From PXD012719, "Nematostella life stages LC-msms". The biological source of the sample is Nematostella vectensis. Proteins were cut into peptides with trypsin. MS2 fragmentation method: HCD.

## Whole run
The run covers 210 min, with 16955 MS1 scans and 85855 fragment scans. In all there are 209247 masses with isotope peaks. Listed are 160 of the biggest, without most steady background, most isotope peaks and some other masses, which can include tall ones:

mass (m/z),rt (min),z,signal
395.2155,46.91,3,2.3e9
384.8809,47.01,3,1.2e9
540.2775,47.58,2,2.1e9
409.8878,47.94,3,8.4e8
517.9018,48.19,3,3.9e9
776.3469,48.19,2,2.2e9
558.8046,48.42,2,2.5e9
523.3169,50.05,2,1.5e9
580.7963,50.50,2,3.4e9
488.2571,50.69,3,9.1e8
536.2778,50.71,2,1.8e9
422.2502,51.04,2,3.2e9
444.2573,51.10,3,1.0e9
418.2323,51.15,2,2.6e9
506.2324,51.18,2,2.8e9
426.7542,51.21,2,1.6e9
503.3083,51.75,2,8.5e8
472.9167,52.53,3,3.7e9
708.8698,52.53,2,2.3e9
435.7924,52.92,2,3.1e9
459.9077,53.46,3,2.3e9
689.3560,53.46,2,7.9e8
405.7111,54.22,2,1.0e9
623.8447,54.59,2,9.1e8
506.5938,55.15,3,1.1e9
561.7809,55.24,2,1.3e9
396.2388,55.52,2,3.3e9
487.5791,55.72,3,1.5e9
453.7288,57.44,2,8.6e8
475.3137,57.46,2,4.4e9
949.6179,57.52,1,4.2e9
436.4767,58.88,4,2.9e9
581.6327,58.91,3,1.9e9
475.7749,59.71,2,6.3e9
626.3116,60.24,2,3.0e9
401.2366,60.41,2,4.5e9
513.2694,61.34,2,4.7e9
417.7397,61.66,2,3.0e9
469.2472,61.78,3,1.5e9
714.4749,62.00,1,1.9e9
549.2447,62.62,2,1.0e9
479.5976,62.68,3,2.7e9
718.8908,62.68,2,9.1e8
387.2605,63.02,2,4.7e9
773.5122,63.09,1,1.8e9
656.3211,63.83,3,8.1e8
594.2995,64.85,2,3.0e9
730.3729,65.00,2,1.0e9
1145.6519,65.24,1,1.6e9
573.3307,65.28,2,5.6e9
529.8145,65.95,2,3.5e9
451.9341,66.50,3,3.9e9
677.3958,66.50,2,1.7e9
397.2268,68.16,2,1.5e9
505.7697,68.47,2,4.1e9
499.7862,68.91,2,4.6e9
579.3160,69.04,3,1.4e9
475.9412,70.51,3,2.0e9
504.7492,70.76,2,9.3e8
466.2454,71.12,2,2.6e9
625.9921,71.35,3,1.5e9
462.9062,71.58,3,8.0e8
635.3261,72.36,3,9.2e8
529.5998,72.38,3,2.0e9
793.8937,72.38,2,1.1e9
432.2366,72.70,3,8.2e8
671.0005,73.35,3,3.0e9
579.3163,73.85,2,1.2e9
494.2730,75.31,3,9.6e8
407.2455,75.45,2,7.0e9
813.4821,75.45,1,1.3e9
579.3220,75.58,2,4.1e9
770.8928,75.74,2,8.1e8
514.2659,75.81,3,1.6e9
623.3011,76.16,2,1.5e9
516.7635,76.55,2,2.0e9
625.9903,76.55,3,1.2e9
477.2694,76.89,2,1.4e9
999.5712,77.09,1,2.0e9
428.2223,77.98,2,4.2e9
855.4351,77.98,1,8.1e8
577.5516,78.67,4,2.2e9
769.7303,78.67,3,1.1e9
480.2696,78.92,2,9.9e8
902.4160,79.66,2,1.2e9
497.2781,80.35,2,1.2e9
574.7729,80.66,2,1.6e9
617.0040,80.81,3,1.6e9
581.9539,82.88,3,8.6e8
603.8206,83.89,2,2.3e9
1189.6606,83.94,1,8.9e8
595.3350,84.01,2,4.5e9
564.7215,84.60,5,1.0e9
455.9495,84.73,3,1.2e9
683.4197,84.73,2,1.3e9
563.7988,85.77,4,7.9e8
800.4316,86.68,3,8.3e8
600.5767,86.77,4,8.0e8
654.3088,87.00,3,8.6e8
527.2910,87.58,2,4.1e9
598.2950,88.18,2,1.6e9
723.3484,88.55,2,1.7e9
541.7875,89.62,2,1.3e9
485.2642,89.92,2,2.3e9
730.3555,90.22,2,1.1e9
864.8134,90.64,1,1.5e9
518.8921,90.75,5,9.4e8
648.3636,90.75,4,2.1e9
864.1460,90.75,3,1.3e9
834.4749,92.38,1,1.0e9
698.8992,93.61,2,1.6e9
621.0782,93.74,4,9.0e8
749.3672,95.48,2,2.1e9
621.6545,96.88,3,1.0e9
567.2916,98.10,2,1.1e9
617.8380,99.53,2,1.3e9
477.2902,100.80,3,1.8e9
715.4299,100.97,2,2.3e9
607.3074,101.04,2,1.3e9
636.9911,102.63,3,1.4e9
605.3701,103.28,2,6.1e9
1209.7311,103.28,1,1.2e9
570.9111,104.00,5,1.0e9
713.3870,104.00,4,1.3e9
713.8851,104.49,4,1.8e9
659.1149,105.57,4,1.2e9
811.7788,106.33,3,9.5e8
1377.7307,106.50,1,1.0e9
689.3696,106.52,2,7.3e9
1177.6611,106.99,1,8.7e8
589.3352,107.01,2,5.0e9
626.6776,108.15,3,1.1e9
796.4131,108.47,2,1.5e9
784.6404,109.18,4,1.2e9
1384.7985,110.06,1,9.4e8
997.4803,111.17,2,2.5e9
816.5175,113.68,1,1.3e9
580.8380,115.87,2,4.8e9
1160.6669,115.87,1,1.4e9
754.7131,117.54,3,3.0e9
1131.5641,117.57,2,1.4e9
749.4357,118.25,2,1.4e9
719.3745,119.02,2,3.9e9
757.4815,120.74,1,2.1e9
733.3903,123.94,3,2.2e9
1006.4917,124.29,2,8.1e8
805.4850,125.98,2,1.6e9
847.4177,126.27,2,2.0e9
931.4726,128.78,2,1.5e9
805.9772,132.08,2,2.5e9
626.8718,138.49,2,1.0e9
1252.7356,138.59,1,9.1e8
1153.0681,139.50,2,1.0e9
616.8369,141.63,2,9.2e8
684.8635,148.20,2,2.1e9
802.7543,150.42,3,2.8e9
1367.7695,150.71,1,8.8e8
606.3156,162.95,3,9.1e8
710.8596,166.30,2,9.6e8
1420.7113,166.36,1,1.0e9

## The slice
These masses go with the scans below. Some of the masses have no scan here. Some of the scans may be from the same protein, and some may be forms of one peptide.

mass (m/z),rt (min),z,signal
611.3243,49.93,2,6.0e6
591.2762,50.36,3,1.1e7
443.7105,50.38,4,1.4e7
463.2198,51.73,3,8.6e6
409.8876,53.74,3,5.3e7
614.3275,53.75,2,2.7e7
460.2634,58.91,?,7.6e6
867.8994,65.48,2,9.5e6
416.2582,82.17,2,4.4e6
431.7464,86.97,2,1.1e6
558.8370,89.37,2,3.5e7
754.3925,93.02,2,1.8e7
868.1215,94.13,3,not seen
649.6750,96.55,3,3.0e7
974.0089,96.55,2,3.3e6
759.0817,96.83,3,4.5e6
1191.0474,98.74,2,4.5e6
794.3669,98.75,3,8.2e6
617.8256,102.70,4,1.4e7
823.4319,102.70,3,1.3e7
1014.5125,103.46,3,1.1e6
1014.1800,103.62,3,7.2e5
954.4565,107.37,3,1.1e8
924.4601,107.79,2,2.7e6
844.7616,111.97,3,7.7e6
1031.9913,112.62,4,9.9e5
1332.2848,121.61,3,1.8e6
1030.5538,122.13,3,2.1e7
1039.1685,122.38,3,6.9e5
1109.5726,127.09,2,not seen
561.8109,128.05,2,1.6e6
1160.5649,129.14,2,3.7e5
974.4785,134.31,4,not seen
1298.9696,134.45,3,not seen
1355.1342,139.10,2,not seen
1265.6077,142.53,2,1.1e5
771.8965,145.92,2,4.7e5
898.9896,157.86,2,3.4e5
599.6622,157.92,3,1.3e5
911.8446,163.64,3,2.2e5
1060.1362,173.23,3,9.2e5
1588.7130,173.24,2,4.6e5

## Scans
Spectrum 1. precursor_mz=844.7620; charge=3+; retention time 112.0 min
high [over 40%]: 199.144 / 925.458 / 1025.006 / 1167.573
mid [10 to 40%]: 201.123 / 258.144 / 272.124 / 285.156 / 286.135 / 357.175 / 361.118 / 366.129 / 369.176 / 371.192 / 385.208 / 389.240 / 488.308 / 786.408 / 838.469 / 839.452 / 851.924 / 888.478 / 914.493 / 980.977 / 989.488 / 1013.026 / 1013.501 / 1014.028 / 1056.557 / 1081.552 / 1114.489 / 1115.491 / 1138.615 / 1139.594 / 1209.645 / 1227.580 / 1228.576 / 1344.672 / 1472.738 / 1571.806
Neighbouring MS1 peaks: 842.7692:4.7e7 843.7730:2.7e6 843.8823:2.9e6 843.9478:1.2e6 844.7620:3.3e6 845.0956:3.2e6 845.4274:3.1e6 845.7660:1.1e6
Annotation:
389.240 y3
488.308 y4
888.478 y7
1344.672 y11
1472.738 y12
1571.806 y13
786.408 y13 2+
851.924 y14 2+
925.458 y15 2+
989.488 y16 2+
1025.006 y17 2+
1081.552 y18 2+
1167.573 y20 2+
199.144 b2
371.192 b4
258.144 y2-H2O
980.977 y16-NH3 2+
272.124 int. VGD
357.175 int. GDLA
385.208 int. VGDL
Sequence: VVGDLAQFMVQNNLDERDVLEK
Match confidence: high

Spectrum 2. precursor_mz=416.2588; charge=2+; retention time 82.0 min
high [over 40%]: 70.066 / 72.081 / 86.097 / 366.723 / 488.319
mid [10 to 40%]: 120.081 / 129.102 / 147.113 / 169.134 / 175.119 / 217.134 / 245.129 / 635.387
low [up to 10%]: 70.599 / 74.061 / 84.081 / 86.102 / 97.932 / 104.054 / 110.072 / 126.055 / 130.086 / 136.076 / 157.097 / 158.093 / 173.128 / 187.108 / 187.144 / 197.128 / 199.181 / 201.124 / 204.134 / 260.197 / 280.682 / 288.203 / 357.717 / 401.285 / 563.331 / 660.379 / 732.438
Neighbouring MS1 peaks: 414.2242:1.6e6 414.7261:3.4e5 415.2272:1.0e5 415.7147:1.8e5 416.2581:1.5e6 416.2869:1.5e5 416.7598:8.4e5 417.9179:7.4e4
Annotation:
175.119 y1
288.203 y2
401.285 y3
488.319 y4
635.387 y5
732.438 y6
366.723 y6 2+
197.128 b2
158.093 y1-NH3
357.717 y6-H2O 2+
169.134 a2
173.128 int. SI-CO
201.124 int. SI
217.134 int. PF-CO
245.129 int. PF
70.066 Imm-P
72.081 Imm-V
86.097 Imm-L/I
120.081 Imm-F
Sequence: VPFSILR
Match confidence: high

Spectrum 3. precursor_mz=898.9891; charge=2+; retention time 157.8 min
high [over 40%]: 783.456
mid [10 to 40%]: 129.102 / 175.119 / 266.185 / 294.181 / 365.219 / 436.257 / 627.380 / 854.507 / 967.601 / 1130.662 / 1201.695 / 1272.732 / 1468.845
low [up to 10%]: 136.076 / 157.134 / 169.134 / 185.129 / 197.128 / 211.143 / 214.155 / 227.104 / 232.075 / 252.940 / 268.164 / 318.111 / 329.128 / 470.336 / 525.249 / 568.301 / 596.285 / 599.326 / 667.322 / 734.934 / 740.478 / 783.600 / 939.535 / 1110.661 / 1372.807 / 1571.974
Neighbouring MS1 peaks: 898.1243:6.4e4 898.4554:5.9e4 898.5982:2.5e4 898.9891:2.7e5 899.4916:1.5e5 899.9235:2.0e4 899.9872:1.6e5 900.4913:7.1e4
Annotation:
175.119 y1
627.380 y5
740.478 y6
854.507 y7
967.601 y8
1130.662 y9
1201.695 y10
1272.732 y11
1468.845 y13
734.934 y13 2+
783.456 y14 2+
232.075 b2
329.128 b3
525.249 b5
596.285 b6
667.322 b7
169.134 int. PV-CO
197.128 int. PV
211.143 int. IP
227.104 int. PE
268.164 int. PVA
294.181 int. PPV
365.219 int. PPVA
436.257 int. PPVAA
136.076 Imm-Y
Sequence: (+43.01)-GMPPVAAYLNIPEIIR
Match confidence: fairly high

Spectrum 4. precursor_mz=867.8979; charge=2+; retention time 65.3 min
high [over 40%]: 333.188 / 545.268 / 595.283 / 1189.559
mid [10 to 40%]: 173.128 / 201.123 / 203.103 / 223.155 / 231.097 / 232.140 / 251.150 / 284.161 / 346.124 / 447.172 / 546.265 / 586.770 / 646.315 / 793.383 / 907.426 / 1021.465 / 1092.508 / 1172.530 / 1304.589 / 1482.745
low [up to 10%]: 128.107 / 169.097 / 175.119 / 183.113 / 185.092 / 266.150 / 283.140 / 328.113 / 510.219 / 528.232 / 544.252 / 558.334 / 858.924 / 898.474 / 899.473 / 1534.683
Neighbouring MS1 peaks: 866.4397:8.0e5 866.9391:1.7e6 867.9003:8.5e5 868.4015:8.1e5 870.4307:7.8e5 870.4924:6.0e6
Annotation:
175.119 y1
232.140 y2
333.188 y3
545.268 y5
646.315 y6
793.383 y7
907.426 y8
1021.465 y9
1092.508 y10
1189.559 y11
595.283 y11 2+
1304.589 y12
1534.683 y14
201.123 b2
586.770 y11-NH3 2+
183.113 b2-H2O
284.161 b3-H2O
528.232 b5-H2O
1172.530 b11-H2O
173.128 a2
169.097 int. PA
185.092 int. TT-H2O
203.103 int. TT
231.097 int. TE
283.140 int. PAN
328.113 int. TED-H2O
346.124 int. TED
447.172 int. TTED
544.252 int. PANNF
Sequence: VTTEDPANNFTPDTGR
Match confidence: high

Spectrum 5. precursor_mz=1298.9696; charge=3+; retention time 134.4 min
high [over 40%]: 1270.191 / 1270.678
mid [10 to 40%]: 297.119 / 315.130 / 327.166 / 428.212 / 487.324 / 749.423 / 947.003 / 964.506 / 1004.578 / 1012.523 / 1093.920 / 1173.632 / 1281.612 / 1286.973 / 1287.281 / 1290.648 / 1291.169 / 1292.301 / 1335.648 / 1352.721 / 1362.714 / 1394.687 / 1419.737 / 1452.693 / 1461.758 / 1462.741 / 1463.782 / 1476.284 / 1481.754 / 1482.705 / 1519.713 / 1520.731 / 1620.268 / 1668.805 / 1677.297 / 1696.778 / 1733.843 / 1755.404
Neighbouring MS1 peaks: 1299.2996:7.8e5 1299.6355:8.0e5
Annotation:
487.324 y4
749.423 y6
964.506 y8
1352.721 y11
1481.754 y12
947.003 y16 2+
1620.268 y28 2+
1677.297 y29 2+
1733.843 y30 2+
315.130 b3
428.212 b4
1696.778 b15
1463.782 y12-H2O
1668.805 y29-NH3 2+
297.119 b3-H2O
Sequence: EANLLNSIHDNFEQAMSSPAN(+0.98)KEQFLSQFDQIVK via the M+1 peak
Match confidence: low
Also possible: EANLLNSIHDNFEQAMSSPANKEQFLSQFDQIVK via the M+2 peak (very low); EANLLN(+0.98)SIHDNFEQAMSSPANKEQFLSQFDQIVK via the M+1 peak (very low)
A deamidated peptide is hard to tell from a heavier isotope of the unmodified one.

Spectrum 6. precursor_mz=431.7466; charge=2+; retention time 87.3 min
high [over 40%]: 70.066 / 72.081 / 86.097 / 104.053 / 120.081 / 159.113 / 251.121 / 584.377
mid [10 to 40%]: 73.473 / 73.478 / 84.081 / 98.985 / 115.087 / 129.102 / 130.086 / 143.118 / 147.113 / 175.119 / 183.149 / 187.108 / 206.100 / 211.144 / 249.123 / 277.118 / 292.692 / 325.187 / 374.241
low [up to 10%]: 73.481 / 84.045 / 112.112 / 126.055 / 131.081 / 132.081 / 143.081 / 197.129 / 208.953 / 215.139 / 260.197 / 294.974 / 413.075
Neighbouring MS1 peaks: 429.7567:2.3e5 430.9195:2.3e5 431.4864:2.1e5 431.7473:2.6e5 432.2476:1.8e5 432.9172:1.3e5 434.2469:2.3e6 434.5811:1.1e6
Annotation:
147.113 y1
260.197 y2
374.241 y3
584.377 y5
292.692 y5 2+
129.102 y1-H2O
130.086 y1-NH3
251.121 a2
183.149 int. PL-CO
211.144 int. PL
325.187 int. PLN
70.066 Imm-P
84.081 Imm-K-NH3
86.097 Imm-L/I
104.053 Imm-M
120.081 Imm-F
Sequence: MFPLNLK
Match confidence: fairly high

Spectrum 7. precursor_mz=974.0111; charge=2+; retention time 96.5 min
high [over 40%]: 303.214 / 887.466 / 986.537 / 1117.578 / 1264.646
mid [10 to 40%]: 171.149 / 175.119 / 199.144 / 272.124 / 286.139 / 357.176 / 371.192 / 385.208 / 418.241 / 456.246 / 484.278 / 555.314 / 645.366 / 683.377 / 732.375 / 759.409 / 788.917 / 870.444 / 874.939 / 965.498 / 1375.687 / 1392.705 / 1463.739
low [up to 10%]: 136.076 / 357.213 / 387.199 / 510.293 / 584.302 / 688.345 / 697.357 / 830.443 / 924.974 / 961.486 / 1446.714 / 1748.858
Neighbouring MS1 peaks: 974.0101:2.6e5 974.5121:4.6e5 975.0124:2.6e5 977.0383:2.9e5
Annotation:
175.119 y1
303.214 y2
418.241 y3
645.366 y5
759.409 y6
887.466 y7
986.537 y8
1117.578 y9
1264.646 y10
1392.705 y11
1463.739 y12
732.375 y12 2+
788.917 y13 2+
874.939 y15 2+
199.144 b2
371.192 b4
484.278 b5
555.314 b6
683.377 b7
830.443 b8
961.486 b9
870.444 y7-NH3
1375.687 y11-NH3
688.345 y11-NH3 2+
1446.714 y12-NH3
171.149 a2
965.498 precursor-NH3 2+
272.124 int. VGD
286.139 int. GDL
357.176 int. GDLA
357.213 int. LDK
385.208 int. VGDL
Sequence: VVGDLAQFMVQNNLDKR
Match confidence: high

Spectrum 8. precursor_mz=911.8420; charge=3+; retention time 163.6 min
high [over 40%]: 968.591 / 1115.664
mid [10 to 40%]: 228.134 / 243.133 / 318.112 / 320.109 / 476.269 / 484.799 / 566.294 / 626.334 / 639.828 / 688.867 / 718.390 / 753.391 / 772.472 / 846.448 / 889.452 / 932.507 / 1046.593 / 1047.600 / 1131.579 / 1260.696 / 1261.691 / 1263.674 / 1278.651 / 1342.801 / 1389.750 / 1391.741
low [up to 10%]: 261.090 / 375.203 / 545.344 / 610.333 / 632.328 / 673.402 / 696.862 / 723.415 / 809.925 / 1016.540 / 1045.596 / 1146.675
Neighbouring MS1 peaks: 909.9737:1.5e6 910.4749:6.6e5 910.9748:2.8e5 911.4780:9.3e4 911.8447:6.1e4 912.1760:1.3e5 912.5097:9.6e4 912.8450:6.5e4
Annotation:
545.344 y4
673.402 y5
772.472 y6
968.591 y8
484.799 y8 2+
1115.664 y9
1342.801 y11
243.133 b2
718.390 b6
846.448 b7
1016.540 b9
1131.579 b10
566.294 b10 2+
1278.651 b11
639.828 b11 2+
1391.741 b12
753.391 b13 2+
809.925 b14 2+
228.134 int. IN
375.203 int. FIN
610.333 int. PVVQW
723.415 int. PVVQWL
Sequence: LEPHQIQGLDFINIFPVVQWLVK
Match confidence: high

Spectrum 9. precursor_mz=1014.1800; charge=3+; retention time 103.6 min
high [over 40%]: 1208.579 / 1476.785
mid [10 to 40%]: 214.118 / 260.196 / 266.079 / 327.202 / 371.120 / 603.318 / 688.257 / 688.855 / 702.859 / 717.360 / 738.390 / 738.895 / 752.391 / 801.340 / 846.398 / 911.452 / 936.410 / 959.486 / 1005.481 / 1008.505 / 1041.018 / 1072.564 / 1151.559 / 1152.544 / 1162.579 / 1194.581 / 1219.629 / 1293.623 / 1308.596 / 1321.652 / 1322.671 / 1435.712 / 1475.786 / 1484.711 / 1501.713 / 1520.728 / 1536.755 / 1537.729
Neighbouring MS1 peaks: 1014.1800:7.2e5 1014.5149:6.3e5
Annotation:
260.196 y2
603.318 y5
717.360 y6
846.398 y7
959.486 y8
1072.564 y9
1219.629 y10
1435.712 y12
1536.755 y13
214.118 b2
327.202 b3
702.859 b12 2+
752.391 b13 2+
1041.018 b18 2+
1151.559 y20-H2O 2+
Sequence: NVLQHKDFLDGHVTTDFILENPDMLK via the M+1 peak
Match confidence: fairly high

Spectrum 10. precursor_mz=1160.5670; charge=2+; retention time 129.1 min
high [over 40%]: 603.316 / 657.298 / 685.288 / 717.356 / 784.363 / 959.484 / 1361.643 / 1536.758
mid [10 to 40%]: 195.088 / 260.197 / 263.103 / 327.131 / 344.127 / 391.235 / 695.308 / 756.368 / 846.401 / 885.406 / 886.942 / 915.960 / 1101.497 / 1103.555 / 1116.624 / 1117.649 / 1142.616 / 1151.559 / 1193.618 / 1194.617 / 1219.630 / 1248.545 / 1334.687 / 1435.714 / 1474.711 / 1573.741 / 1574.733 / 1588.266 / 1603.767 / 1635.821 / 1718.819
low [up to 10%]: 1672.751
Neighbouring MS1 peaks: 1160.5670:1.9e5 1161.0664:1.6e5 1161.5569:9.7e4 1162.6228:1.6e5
Annotation:
260.197 y2
391.235 y3
603.316 y5
717.356 y6
846.401 y7
959.484 y8
1219.630 y10
1334.687 y11
1435.714 y12
1536.758 y13
1635.821 y14
886.942 y15 2+
263.103 b2
685.288 b6
784.363 b7
885.406 b8
1101.497 b10
1248.545 b11
1361.643 b12
1474.711 b13
1603.767 b14
657.298 a6
756.368 a7
1151.559 precursor-H2O 2+
195.088 int. GH
327.131 int. NPD
344.127 int. PDM
Sequence: DFLDGHVTTDFILENPDMLK
Match confidence: high

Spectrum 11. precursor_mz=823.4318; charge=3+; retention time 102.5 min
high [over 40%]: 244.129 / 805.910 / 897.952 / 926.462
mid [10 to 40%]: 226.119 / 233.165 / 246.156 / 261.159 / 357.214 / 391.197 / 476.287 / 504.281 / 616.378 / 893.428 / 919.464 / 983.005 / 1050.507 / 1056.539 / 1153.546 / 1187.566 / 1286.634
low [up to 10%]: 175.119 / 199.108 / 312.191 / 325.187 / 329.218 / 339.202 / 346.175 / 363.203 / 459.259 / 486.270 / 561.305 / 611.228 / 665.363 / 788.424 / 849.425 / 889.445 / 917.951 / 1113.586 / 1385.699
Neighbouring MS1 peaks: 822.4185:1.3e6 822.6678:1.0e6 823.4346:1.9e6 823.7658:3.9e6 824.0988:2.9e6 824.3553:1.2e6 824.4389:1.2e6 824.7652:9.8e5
Annotation:
175.119 y1
246.156 y2
616.378 y5
788.424 y7
919.464 y8
1050.507 y9
1187.566 y10
1286.634 y11
1385.699 y12
805.910 y14 2+
849.425 y15 2+
897.952 y16 2+
926.462 y17 2+
983.005 y18 2+
1056.539 y19 2+
244.129 b3
357.214 b4
504.281 b5
889.445 y16-NH3 2+
226.119 b3-H2O
339.202 b4-H2O
486.270 b5-H2O
917.951 b18-H2O 2+
329.218 a4
476.287 a5
233.165 int. IF-CO
261.159 int. IF
325.187 int. PQV
Sequence: SGVIFIGPSPQVVHMMGDKLEAR
Match confidence: high

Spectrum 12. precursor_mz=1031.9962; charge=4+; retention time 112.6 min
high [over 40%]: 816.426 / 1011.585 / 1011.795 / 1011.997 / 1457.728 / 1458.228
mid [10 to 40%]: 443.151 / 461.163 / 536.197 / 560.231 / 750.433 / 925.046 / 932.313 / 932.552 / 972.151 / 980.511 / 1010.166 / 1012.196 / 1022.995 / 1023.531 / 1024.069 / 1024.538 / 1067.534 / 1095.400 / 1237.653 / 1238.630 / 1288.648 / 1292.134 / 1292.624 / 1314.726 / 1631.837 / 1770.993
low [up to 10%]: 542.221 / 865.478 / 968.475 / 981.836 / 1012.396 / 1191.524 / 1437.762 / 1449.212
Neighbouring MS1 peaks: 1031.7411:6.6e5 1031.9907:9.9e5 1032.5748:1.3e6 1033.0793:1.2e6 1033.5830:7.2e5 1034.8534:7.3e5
Annotation:
865.478 y7
980.511 y8
1067.534 y9
1237.653 y11
1437.762 y13
1457.728 y26 2+
972.151 y26 3+
461.163 b5
560.231 b6
1449.212 y26-NH3 2+
443.151 b5-H2O
542.221 b6-H2O
536.197 int. YENE
1458.228 y26 2+ isotope
Sequence: SGNSDVYENEIPGGQYTNLHFQAYSLGLSDQFSDIKK via the M+3 peak
Match confidence: low

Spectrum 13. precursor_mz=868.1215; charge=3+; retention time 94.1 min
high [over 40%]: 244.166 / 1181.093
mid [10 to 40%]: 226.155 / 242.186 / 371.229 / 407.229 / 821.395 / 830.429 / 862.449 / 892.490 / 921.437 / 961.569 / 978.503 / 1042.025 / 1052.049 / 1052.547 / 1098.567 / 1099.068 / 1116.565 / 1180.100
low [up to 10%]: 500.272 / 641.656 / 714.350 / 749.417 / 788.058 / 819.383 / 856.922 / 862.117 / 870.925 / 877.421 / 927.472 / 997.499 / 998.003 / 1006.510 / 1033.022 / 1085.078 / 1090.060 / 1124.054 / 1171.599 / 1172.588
Annotation:
244.166 y2
407.229 y3
749.417 y7
961.569 y9
892.490 y16 2+
978.503 y18 2+
1052.049 y19 2+
1116.565 y20 2+
1181.093 y21 2+
830.429 y22 3+
242.186 b2
371.229 b3
500.272 b4
819.383 b7
714.350 b12 2+
821.395 b14 2+
870.925 b15 2+
927.472 b16 2+
1006.510 b18 2+
1042.025 b19 2+
1098.567 b20 2+
1180.100 b21 2+
226.155 y2-H2O
1172.588 y21-NH3 2+
997.499 b18-H2O 2+
998.003 b18-NH3 2+
1033.022 b19-H2O 2+
1090.060 b20-NH3 2+
1171.599 b21-NH3 2+
862.117 precursor-H2O 3+
862.449 precursor-NH3 3+
1052.547 y19 2+ isotope
1099.068 b20 2+ isotope
Sequence: LKEEFGDHSIRDVDVLSAALYPK
Match confidence: high

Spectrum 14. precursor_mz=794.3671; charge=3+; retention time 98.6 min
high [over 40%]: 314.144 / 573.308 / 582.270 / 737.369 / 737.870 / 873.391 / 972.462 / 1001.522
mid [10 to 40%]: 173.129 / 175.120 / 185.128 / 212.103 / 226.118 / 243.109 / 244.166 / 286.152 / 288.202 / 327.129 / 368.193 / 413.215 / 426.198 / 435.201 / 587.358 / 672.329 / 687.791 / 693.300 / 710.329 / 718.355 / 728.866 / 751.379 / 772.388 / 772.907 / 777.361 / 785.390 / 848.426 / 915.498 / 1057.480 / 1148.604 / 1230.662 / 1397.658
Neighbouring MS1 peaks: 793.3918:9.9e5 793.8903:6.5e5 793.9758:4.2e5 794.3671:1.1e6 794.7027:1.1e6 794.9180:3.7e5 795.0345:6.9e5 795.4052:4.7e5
Annotation:
435.201 y3
582.270 y4
710.329 y5
873.391 y6
972.462 y7
1397.658 y11
243.109 b3
314.144 b4
413.215 b5
693.300 y5-NH3
286.152 a4
327.129 int. PDN
426.198 int. PDNV
Sequence: GANAVGYTSYPDNVVYQFC(+57.02)QK
Match confidence: fairly high

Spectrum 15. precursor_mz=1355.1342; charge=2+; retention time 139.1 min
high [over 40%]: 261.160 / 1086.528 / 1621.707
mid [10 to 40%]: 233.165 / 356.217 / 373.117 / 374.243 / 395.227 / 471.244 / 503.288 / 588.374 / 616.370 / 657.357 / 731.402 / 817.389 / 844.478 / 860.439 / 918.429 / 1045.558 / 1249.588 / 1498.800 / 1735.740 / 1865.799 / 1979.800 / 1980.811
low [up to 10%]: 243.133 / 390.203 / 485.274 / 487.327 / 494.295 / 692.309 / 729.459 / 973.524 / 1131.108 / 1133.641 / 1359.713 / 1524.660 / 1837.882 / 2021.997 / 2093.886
Annotation:
395.227 y3
494.295 y4
657.357 y5
817.389 y6
918.429 y7
1086.528 y9
1249.588 y10
1524.660 y12
1621.707 y13
1735.740 y14
1979.800 y16
261.160 b2
374.243 b3
487.327 b4
616.370 b5
729.459 b6
844.478 b7
973.524 b8
233.165 a2
588.374 a5
243.133 int. LE
356.217 int. ILE
373.117 int. PC(+57.02)D
471.244 int. LELD
503.288 int. FILE
692.309 int. PATC(+57.02)YV
1980.811 y16 isotope
Sequence: LFILELDENPC(+57.02)DYPATC(+57.02)YVTFK via the M+1 peak
Match confidence: high

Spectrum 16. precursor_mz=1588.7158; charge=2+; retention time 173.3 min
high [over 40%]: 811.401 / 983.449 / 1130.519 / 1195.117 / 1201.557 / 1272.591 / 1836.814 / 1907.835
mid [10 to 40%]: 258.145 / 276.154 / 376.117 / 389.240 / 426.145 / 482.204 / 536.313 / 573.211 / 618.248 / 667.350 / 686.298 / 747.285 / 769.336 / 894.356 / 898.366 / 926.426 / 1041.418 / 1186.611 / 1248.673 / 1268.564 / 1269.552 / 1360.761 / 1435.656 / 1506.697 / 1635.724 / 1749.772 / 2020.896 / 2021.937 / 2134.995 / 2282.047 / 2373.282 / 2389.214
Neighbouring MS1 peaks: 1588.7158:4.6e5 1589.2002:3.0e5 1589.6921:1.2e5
Annotation:
276.154 y2
389.240 y3
536.313 y4
667.350 y5
811.401 y7
926.426 y8
983.449 y9
1130.519 y10
1201.557 y11
1272.591 y12
1435.656 y13
1506.697 y14
1635.724 y15
1749.772 y16
1836.814 y17
1907.835 y18
2134.995 y20
2282.047 y21
376.117 b3
618.248 b5
747.285 b6
894.356 b7
1041.418 b8
1268.564 b10
258.145 y2-H2O
Sequence: MEDLEEFFNLASNEAYAAFGDGSMFIEK via the M+1 peak
Match confidence: fairly high

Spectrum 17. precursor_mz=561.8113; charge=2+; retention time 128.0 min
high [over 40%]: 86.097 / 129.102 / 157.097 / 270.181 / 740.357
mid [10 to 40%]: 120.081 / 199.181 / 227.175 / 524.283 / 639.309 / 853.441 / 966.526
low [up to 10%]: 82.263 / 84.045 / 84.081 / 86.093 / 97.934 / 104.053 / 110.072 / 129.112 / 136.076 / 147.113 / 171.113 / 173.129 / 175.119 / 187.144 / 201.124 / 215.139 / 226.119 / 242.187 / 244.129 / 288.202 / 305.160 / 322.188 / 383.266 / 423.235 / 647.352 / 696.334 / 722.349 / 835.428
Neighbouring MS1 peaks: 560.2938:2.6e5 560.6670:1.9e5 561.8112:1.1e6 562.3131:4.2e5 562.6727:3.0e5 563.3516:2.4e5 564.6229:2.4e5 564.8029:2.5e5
Annotation:
175.119 y1
322.188 y2
423.235 y3
524.283 y4
639.309 y5
740.357 y6
853.441 y7
966.526 y8
157.097 b1
270.181 b2
383.266 b3
305.160 y2-NH3
722.349 y6-H2O
835.428 y7-H2O
129.102 a1
242.187 a2
187.144 int. IT-CO
199.181 int. LI-CO
215.139 int. IT
227.175 int. LI
86.097 Imm-L/I
120.081 Imm-F
129.112 Imm-R
Sequence: (+43.01)-LLITDTTFR
Match confidence: fairly high

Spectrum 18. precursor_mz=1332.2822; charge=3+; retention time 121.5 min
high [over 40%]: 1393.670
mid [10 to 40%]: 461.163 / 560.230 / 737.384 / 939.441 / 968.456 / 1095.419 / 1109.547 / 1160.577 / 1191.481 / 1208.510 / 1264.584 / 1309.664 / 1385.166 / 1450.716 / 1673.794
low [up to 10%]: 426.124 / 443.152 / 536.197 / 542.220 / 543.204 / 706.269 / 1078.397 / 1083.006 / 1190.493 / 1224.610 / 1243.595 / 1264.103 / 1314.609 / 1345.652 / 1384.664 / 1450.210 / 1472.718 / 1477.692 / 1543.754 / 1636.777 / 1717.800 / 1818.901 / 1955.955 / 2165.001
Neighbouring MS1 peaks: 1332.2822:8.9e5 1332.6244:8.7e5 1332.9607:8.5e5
Annotation:
737.384 y6
939.441 y8
1109.547 y10
1309.664 y12
1472.718 y13
1543.754 y14
1818.901 y16
1955.955 y17
1393.670 y25 2+
1450.210 y26 2+
1717.800 y30 2+
461.163 b5
560.230 b6
1095.419 b10
1208.510 b11
1384.664 y25-H2O 2+
1385.166 y25-NH3 2+
443.152 b5-H2O
542.220 b6-H2O
543.204 b6-NH3
706.269 b7-NH3
1078.397 b10-NH3
1190.493 b11-H2O
1191.481 b11-NH3
536.197 int. YENE
1450.716 y26 2+ isotope
Sequence: SGNSDVYENEIPGGQYTNLHFQAYSLGLSDQFSDIK via the M+1 peak
Match confidence: fairly high

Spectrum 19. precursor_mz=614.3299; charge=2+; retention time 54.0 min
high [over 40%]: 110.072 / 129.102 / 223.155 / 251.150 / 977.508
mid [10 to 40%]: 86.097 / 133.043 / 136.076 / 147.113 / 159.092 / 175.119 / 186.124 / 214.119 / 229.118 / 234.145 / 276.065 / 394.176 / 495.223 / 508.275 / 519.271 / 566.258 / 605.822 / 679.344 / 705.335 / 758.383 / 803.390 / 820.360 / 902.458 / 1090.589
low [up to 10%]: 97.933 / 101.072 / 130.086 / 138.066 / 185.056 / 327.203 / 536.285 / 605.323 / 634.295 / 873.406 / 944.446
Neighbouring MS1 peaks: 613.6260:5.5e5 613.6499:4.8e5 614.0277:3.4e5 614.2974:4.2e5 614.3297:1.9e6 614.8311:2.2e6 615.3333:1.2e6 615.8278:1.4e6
Annotation:
147.113 y1
234.145 y2
394.176 y3
495.223 y4
566.258 y5
679.344 y6
977.508 y9
1090.589 y10
251.150 b2
129.102 y1-H2O
130.086 y1-NH3
223.155 a2
605.323 precursor-H2O 2+
605.822 precursor-NH3 2+
86.097 Imm-L/I
101.072 Imm-Q
110.072 Imm-H
133.043 Imm-C(cam)
Sequence: HLGLQLATC(+57.02)SK
Match confidence: high

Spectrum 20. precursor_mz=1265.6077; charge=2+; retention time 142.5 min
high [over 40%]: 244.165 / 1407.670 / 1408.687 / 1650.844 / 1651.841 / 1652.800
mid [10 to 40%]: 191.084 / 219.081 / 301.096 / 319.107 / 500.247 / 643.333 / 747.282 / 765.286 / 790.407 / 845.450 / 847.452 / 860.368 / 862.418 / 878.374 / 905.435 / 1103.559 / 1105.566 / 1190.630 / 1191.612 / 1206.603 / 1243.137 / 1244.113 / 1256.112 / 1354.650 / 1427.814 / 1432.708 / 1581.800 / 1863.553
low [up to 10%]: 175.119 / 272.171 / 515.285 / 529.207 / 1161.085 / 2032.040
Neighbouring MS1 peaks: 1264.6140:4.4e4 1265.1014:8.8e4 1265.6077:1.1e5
Annotation:
244.165 y2
515.285 y5
643.333 y7
790.407 y8
905.435 y9
1105.566 y11
1206.603 y12
1650.844 y16
219.081 b2
765.286 b7
878.374 b8
747.282 b7-H2O
860.368 b8-H2O
191.084 a2
1256.112 precursor-NH3 2+
301.096 int. C(+57.02)GT-H2O
319.107 int. C(+57.02)GT
1651.841 y16 isotope
Sequence: SMLDC(+57.02)GTLPSLFTTVDFGAGVDPK via the M+2 peak
Match confidence: fairly high

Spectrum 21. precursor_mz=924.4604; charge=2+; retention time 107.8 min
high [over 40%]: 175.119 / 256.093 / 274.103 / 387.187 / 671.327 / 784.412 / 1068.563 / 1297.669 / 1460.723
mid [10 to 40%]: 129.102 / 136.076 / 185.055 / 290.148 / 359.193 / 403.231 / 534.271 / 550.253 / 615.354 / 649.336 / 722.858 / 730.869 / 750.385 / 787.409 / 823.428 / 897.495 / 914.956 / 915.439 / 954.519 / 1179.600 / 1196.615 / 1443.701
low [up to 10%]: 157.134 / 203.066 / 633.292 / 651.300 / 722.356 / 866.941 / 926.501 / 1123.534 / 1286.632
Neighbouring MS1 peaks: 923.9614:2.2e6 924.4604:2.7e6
Annotation:
175.119 y1
290.148 y2
403.231 y3
534.271 y4
671.327 y5
784.412 y6
897.495 y7
954.519 y8
1068.563 y9
1196.615 y10
1297.669 y11
649.336 y11 2+
1460.723 y12
730.869 y12 2+
787.409 y13 2+
203.066 b2
274.103 b3
387.187 b4
550.253 b5
651.300 b6
1179.600 y10-NH3
1443.701 y12-NH3
722.356 y12-NH3 2+
185.055 b2-H2O
256.093 b3-H2O
633.292 b6-H2O
359.193 a4
914.956 precursor-H2O 2+
915.439 precursor-NH3 2+
136.076 Imm-Y
722.858 y12-NH3 2+ isotope
Sequence: DSALYTQNGILHMLDR via the M+1 peak
Match confidence: high

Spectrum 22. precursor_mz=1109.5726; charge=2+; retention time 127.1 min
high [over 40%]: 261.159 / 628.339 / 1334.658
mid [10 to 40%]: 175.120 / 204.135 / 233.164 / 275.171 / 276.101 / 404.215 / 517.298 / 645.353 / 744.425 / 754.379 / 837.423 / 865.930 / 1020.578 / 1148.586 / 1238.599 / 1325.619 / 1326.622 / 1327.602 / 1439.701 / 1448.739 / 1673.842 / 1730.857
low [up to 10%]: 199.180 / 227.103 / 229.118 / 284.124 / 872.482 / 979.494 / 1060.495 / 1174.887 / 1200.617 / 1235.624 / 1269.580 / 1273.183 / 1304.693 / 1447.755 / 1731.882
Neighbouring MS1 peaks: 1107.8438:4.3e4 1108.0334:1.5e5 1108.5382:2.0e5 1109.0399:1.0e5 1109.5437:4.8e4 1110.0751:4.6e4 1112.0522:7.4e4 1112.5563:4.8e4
Annotation:
204.135 y2
275.171 y3
404.215 y4
517.298 y5
645.353 y6
744.425 y7
872.482 y8
1148.586 y10
1334.658 y12
1447.755 y13
1673.842 y15
837.423 y15 2+
1730.857 y16
865.930 y16 2+
979.494 y18 2+
261.159 b2
754.379 b7-NH3
233.164 a2
227.103 int. PE
284.124 int. GPE
Sequence: LFLNGPEIGEEFQVQLEAGK
Match confidence: high

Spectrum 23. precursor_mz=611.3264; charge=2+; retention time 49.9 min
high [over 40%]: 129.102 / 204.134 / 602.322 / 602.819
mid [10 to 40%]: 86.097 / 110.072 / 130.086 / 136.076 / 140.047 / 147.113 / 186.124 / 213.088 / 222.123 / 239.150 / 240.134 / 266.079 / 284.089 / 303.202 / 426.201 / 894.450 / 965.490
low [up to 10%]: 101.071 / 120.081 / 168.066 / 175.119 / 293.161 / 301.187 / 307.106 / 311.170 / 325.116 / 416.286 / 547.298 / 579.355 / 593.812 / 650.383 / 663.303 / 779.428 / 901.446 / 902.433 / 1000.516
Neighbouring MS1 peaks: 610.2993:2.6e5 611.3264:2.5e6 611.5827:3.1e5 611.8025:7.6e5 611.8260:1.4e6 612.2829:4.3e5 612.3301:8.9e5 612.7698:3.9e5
Annotation:
147.113 y1
204.134 y2
303.202 y3
416.286 y4
579.355 y5
650.383 y6
779.428 y7
894.450 y8
965.490 y9
547.298 y10 2+
129.102 y1-H2O
130.086 y1-NH3
186.124 y2-H2O
239.150 b2-H2O
240.134 b2-NH3
311.170 b3-NH3
426.201 b4-NH3
901.446 b8-H2O
902.433 b8-NH3
1000.516 b9-H2O
101.071 a1
602.322 precursor-H2O 2+
602.819 precursor-NH3 2+
86.097 Imm-L/I
136.076 Imm-Y
Sequence: QKADEAYLVGK
Match confidence: high

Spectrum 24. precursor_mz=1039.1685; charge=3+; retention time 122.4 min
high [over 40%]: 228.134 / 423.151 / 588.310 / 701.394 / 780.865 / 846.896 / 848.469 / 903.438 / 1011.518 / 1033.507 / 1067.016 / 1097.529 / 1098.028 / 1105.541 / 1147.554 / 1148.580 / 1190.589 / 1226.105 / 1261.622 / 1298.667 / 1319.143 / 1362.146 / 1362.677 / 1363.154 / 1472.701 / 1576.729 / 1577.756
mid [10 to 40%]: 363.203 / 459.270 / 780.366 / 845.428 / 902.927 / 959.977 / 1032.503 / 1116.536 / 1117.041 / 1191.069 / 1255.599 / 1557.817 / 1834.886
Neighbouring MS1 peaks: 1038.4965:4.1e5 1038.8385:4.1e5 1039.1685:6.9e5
Annotation:
459.270 y4
588.310 y5
701.394 y6
848.469 y7
1011.518 y8
1148.580 y9
1577.756 y13
846.896 y14 2+
903.438 y15 2+
959.977 y16 2+
1033.507 y17 2+
1098.028 y18 2+
1147.554 y19 2+
1319.143 y23 2+
1362.677 y24 2+
1472.701 y26 2+
228.134 b3
780.366 y13-H2O 2+
780.865 y13-NH3 2+
1834.886 b18-NH3
1255.599 b23-NH3 2+
Sequence: AVGYSNAGTVEFLLDQEGN(+0.98)HYFIEVNAR via the M+1 peak
Match confidence: very low
Also possible: AVGYSNAGTVEFLLDQEGNHYFIEVNAR via the M+2 peak (very low); AVGYSN(+0.98)AGTVEFLLDQEGNHYFIEVNAR via the M+1 peak (very low); AVGYSNAGTVEFLLDQ(+0.98)EGNHYFIEVNAR via the M+1 peak (very low)
A deamidated peptide is hard to tell from a heavier isotope of the unmodified one.

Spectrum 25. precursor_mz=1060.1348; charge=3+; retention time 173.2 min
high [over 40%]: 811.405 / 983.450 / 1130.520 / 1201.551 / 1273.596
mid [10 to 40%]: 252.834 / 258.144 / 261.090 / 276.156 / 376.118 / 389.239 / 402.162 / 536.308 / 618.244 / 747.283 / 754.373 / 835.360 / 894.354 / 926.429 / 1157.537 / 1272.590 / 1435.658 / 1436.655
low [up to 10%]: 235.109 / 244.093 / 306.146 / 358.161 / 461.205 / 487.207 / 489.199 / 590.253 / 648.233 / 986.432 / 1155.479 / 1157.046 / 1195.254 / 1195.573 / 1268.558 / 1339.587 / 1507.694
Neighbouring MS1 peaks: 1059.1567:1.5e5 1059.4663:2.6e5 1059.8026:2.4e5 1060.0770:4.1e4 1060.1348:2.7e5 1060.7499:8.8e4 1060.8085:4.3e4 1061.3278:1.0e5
Annotation:
276.156 y2
389.239 y3
536.308 y4
754.373 y6
811.405 y7
926.429 y8
983.450 y9
1130.520 y10
1201.551 y11
1272.590 y12
1435.658 y13
261.090 b2
376.118 b3
489.199 b4
618.244 b5
747.283 b6
894.354 b7
1155.479 b9
1268.558 b10
1339.587 b11
258.144 y2-H2O
461.205 a4
590.253 a5
235.109 int. AY
244.093 int. NE
306.146 int. AYA
358.161 int. EDL
402.162 int. ASNE
1273.596 y12 isotope
1436.655 y13 isotope
Sequence: MEDLEEFFNLASNEAYAAFGDGSMFIEK via the M+3 peak
Match confidence: fairly high
Also possible: MEDLEEFFNLASN(+0.98)EAYAAFGDGSMFIEK via the M+2 peak (very low)
A deamidated peptide is hard to tell from a heavier isotope of the unmodified one.

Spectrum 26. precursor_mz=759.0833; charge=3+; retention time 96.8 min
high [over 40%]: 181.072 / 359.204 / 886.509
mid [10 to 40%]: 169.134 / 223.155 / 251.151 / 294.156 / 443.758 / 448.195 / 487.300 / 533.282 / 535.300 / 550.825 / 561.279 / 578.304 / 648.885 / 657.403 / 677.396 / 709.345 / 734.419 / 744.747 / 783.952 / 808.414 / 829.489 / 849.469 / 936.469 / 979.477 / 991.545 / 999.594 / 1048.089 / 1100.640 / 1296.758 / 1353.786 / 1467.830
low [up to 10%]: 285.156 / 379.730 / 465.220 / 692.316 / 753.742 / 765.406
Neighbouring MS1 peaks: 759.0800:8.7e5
Annotation:
359.204 y3
487.300 y4
657.403 y6
379.730 y7 2+
829.489 y8
886.509 y9
443.758 y9 2+
999.594 y10
1100.640 y11
550.825 y11 2+
1296.758 y13
648.885 y13 2+
1353.786 y14
677.396 y14 2+
1467.830 y15
734.419 y15 2+
783.952 y16 2+
849.469 y17 2+
991.545 y20 2+
1048.089 y21 2+
181.072 b1
294.156 b2
465.220 b4
578.304 b5
709.345 b6
808.414 b7
979.477 b9
448.195 b4-NH3
561.279 b5-NH3
692.316 b6-NH3
285.156 int. IGN
Sequence: (+43.01)-HIGNIMVNGPVTLGATGLKPSR
Match confidence: fairly high

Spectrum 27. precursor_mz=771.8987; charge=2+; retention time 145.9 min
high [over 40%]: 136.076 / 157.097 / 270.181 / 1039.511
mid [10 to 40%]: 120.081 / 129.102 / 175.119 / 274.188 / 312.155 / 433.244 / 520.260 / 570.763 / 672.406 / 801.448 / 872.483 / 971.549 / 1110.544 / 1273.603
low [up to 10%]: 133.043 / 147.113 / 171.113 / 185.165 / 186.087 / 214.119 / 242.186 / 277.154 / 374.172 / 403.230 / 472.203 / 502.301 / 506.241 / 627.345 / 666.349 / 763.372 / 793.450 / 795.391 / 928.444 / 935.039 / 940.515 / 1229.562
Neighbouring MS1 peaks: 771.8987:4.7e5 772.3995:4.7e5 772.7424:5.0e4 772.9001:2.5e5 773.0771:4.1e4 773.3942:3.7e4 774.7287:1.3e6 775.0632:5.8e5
Annotation:
147.113 y1
666.349 y6
795.391 y7
1039.511 y9
520.260 y9 2+
1110.544 y10
1273.603 y11
157.097 b1
270.181 b2
433.244 b3
129.102 a1
242.186 a2
277.154 int. LY
374.172 int. PFE
120.081 Imm-F
136.076 Imm-Y
Sequence: (+43.01)-LLYAPFESTVTMK
Match confidence: fairly high

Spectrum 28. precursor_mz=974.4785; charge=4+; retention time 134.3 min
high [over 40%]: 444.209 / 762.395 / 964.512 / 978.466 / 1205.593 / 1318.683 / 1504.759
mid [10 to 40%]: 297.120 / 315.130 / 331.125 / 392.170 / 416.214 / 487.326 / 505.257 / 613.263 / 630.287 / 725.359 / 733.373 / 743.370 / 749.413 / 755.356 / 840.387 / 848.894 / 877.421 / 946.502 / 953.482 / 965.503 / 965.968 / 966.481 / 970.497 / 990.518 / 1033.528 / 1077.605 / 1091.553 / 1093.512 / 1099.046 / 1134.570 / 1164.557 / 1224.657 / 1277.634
Annotation:
487.326 y4
749.413 y6
964.512 y8
1077.605 y9
1224.657 y10
946.502 y16 2+
1033.528 y18 2+
1099.046 y19 2+
1134.570 y20 2+
315.130 b3
848.894 b15 2+
297.120 b3-H2O
725.359 b7-NH3
840.387 b15-NH3 2+
Sequence: EANLLNSIHDNFEQAMSSPANKEQFLSQFDQIVK via the M+2 peak
Match confidence: fairly high

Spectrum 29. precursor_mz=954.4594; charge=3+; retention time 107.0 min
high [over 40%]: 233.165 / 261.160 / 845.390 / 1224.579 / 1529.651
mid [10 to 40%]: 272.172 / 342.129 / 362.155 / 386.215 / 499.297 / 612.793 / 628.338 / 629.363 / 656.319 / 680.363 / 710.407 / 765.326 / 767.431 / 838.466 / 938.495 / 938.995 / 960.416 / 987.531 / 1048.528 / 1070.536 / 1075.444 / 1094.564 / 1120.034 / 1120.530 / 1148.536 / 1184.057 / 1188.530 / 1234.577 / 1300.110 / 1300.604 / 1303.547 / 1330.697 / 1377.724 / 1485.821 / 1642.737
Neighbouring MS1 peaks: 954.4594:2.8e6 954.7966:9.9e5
Annotation:
656.319 y5
1224.579 y10
612.793 y10 2+
1094.564 b10-NH3
Sequence: KYQPNGPLVNSEFYPGWLDHWGEK
Match confidence: low

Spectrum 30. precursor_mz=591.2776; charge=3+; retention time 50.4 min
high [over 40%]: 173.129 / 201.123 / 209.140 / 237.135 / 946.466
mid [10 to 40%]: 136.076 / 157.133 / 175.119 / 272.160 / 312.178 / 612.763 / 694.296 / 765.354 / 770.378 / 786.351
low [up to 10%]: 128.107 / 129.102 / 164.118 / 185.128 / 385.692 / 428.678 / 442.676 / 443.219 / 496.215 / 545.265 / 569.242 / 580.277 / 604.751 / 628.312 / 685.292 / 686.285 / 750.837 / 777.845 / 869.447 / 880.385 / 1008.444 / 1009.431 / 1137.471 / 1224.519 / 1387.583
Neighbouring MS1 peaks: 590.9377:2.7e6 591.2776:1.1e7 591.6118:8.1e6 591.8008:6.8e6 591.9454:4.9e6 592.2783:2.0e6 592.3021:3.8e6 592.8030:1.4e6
Annotation:
175.119 y1
312.178 y2
443.219 y3
580.277 y4
765.354 y6
880.385 y7
1008.444 y8
569.242 y9 2+
1224.519 y10
612.763 y10 2+
1387.583 y11
694.296 y11 2+
750.837 y12 2+
786.351 y13 2+
201.123 b2
272.160 b3
496.215 y8-NH3 2+
685.292 y11-H2O 2+
777.845 y13-NH3 2+
173.129 a2
157.133 int. AI-CO
185.128 int. AI
136.076 Imm-Y
Sequence: TVAIYSEQDANHMHR
Match confidence: high

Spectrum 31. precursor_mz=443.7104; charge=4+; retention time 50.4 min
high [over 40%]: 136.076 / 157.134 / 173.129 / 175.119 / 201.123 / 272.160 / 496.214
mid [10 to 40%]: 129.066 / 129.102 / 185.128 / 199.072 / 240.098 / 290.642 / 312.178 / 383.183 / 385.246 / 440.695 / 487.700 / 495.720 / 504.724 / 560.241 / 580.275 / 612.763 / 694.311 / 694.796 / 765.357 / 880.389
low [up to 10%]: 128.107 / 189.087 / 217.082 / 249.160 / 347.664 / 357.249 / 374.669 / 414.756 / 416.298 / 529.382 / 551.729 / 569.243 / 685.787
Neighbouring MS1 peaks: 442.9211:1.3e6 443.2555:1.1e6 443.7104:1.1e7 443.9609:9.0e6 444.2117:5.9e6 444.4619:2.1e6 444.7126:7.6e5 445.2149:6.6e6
The same neutral mass as scan 30, at another charge and at about the same time. Recurring here: scan 30's b3, y1, y2, y4, y6, y7, y9 2+ and y10 2+.
Annotation:
175.119 y1
312.178 y2
580.275 y4
290.642 y4 2+
347.664 y5 2+
765.357 y6
383.183 y6 2+
880.389 y7
440.695 y7 2+
504.724 y8 2+
569.243 y9 2+
612.763 y10 2+
201.123 b2
272.160 b3
385.246 b4
374.669 y6-NH3 2+
495.720 y8-H2O 2+
496.214 y8-NH3 2+
560.241 y9-H2O 2+
685.787 y11-NH3 2+
173.129 a2
357.249 a4
157.134 int. AI-CO
185.128 int. AI
189.087 int. SE-CO
199.072 int. SE-H2O
217.082 int. SE
136.076 Imm-Y
Sequence: TVAIYSEQDANHMHR
Match confidence: high

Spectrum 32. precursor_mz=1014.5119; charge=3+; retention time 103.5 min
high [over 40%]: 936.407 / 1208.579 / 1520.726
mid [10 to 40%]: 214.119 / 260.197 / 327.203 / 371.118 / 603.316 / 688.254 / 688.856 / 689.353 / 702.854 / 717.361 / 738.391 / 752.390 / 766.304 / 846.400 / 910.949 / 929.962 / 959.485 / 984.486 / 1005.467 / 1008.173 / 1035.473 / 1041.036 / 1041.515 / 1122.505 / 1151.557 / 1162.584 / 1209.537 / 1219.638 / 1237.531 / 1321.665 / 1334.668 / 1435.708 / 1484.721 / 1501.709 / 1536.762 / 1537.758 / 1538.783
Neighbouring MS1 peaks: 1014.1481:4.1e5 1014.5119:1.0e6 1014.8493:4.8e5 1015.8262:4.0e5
Annotation:
260.197 y2
603.316 y5
717.361 y6
846.400 y7
959.485 y8
1219.638 y10
1334.668 y11
1435.708 y12
1536.762 y13
214.119 b2
327.203 b3
702.854 b12 2+
752.390 b13 2+
910.949 b16 2+
984.486 b17 2+
1041.036 b18 2+
1151.557 y20-H2O 2+
1008.173 precursor-NH3 3+
1537.758 y13 isotope
Sequence: NVLQHKDFLDGHVTTDFILENPDMLK via the M+2 peak
Match confidence: high

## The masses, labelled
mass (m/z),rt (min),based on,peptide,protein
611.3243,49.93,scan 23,QKADEAYLVGK,Pyruvate carboxylase (A7RIZ1)
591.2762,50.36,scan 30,TVAIYSEQDANHMHR,Pyruvate carboxylase (A7RIZ1)
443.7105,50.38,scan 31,TVAIYSEQDANHMHR,Pyruvate carboxylase (A7RIZ1)
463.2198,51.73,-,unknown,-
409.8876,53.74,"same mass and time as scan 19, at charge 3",HLGLQLATC(+57.02)SK,SEH1L (A7SWT9)
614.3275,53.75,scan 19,HLGLQLATC(+57.02)SK,SEH1L (A7SWT9)
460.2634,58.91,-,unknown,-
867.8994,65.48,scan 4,VTTEDPANNFTPDTGR,Pyruvate carboxylase (A7RIZ1)
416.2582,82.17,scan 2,VPFSILR,Beta-galactosidase (A7RQV8)
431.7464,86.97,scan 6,MFPLNLK,Beta-galactosidase (A7RQV8)
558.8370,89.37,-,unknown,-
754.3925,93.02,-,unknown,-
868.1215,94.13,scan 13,LKEEFGDHSIRDVDVLSAALYPK,Pyruvate carboxylase (A7RIZ1)
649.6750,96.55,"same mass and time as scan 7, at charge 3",VVGDLAQFMVQNNLDKR,Pyruvate carboxylase (A7RIZ1)
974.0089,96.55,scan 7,VVGDLAQFMVQNNLDKR,Pyruvate carboxylase (A7RIZ1)
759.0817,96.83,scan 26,(+43.01)-HIGNIMVNGPVTLGATGLKPSR,Pyruvate carboxylase (A7RIZ1)
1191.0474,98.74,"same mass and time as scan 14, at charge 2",GANAVGYTSYPDNVVYQFC(+57.02)QK,Pyruvate carboxylase (A7RIZ1)
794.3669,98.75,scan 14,GANAVGYTSYPDNVVYQFC(+57.02)QK,Pyruvate carboxylase (A7RIZ1)
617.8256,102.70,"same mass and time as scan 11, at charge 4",SGVIFIGPSPQVVHMMGDKLEAR,Pyruvate carboxylase (A7RIZ1)
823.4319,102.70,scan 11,SGVIFIGPSPQVVHMMGDKLEAR,Pyruvate carboxylase (A7RIZ1)
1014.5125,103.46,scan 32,NVLQHKDFLDGHVTTDFILENPDMLK via the M+2 peak,Pyruvate carboxylase (A7RIZ1)
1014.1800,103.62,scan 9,NVLQHKDFLDGHVTTDFILENPDMLK via the M+1 peak,Pyruvate carboxylase (A7RIZ1)
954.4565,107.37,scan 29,KYQPNGPLVNSEFYPGWLDHWGEK (uncertain),"Beta-galactosidase (A7RQV8), if the peptide is right"
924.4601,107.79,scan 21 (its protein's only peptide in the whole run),DSALYTQNGILHMLDR via the M+1 peak,RNA polymerase II subunit A C-terminal domain phosphatase SSU72 (A7S9J1) (rests on one peptide)
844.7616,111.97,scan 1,VVGDLAQFMVQNNLDERDVLEK,a variant or close relative of Pyruvate carboxylase (A7RIZ1)
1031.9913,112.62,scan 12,SGNSDVYENEIPGGQYTNLHFQAYSLGLSDQFSDIKK via the M+3 peak (uncertain),"Pyruvate carboxylase (A7RIZ1), if the peptide is right"
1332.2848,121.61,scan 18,SGNSDVYENEIPGGQYTNLHFQAYSLGLSDQFSDIK via the M+1 peak,Pyruvate carboxylase (A7RIZ1)
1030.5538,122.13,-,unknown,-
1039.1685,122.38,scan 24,AVGYSNAGTVEFLLDQEGN(+0.98)HYFIEVNAR via the M+1 peak (uncertain),Pyruvate carboxylase (A7RIZ1)
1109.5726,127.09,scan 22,LFLNGPEIGEEFQVQLEAGK,Pyruvate carboxylase (A7RIZ1)
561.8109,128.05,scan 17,(+43.01)-LLITDTTFR,Pyruvate carboxylase (A7RIZ1)
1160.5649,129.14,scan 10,DFLDGHVTTDFILENPDMLK,Pyruvate carboxylase (A7RIZ1)
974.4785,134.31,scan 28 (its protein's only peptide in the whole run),EANLLNSIHDNFEQAMSSPANKEQFLSQFDQIVK via the M+2 peak,Coiled-coil domain-containing protein 93 (A7RQW5) (rests on one peptide)
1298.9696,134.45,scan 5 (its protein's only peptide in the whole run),EANLLNSIHDNFEQAMSSPAN(+0.98)KEQFLSQFDQIVK via the M+1 peak (uncertain),Coiled-coil domain-containing protein 93 (A7RQW5) (rests on one peptide)
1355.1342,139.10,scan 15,LFILELDENPC(+57.02)DYPATC(+57.02)YVTFK via the M+1 peak,Beta-galactosidase (A7RQV8)
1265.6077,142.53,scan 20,SMLDC(+57.02)GTLPSLFTTVDFGAGVDPK via the M+2 peak,Beta-galactosidase (A7RQV8)
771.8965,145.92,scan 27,(+43.01)-LLYAPFESTVTMK,Pyruvate carboxylase (A7RIZ1)
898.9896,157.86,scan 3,(+43.01)-GMPPVAAYLNIPEIIR,Pyruvate carboxylase (A7RIZ1)
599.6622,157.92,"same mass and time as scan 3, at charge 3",(+43.01)-GMPPVAAYLNIPEIIR,Pyruvate carboxylase (A7RIZ1)
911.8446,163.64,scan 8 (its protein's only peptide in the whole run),LEPHQIQGLDFINIFPVVQWLVK,Coiled-coil domain-containing protein 93 (A7RQW5) (rests on one peptide)
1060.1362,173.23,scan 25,MEDLEEFFNLASNEAYAAFGDGSMFIEK via the M+3 peak,Pyruvate carboxylase (A7RIZ1)
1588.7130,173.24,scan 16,MEDLEEFFNLASNEAYAAFGDGSMFIEK via the M+1 peak,Pyruvate carboxylase (A7RIZ1)

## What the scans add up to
- Scans 1, 3, 4, 7, 9, 10, 11, 13, 14, 16, 17, 18, 22, 23, 24, 25, 26, 27, 30, 31 and 32: 18 peptides of Pyruvate carboxylase (NEMVEDRAFT_v1g178585, A7RIZ1) or of its close relatives. Scan 12 may belong here too.
- Scans 2, 6, 15 and 20: 4 peptides of Beta-galactosidase (NEMVEDRAFT_v1g161675, A7RQV8). These scans cover residues 222-252, 507-513 and 600-621 of its 675 residues. Scan 29 may belong here too.
- Scans 5, 8 and 28: 2 peptides of Coiled-coil domain-containing protein 93 (NEMVEDRAFT_v1g90329, A7RQW5). These scans cover residues 89-111 and 506-539 of its 604 residues.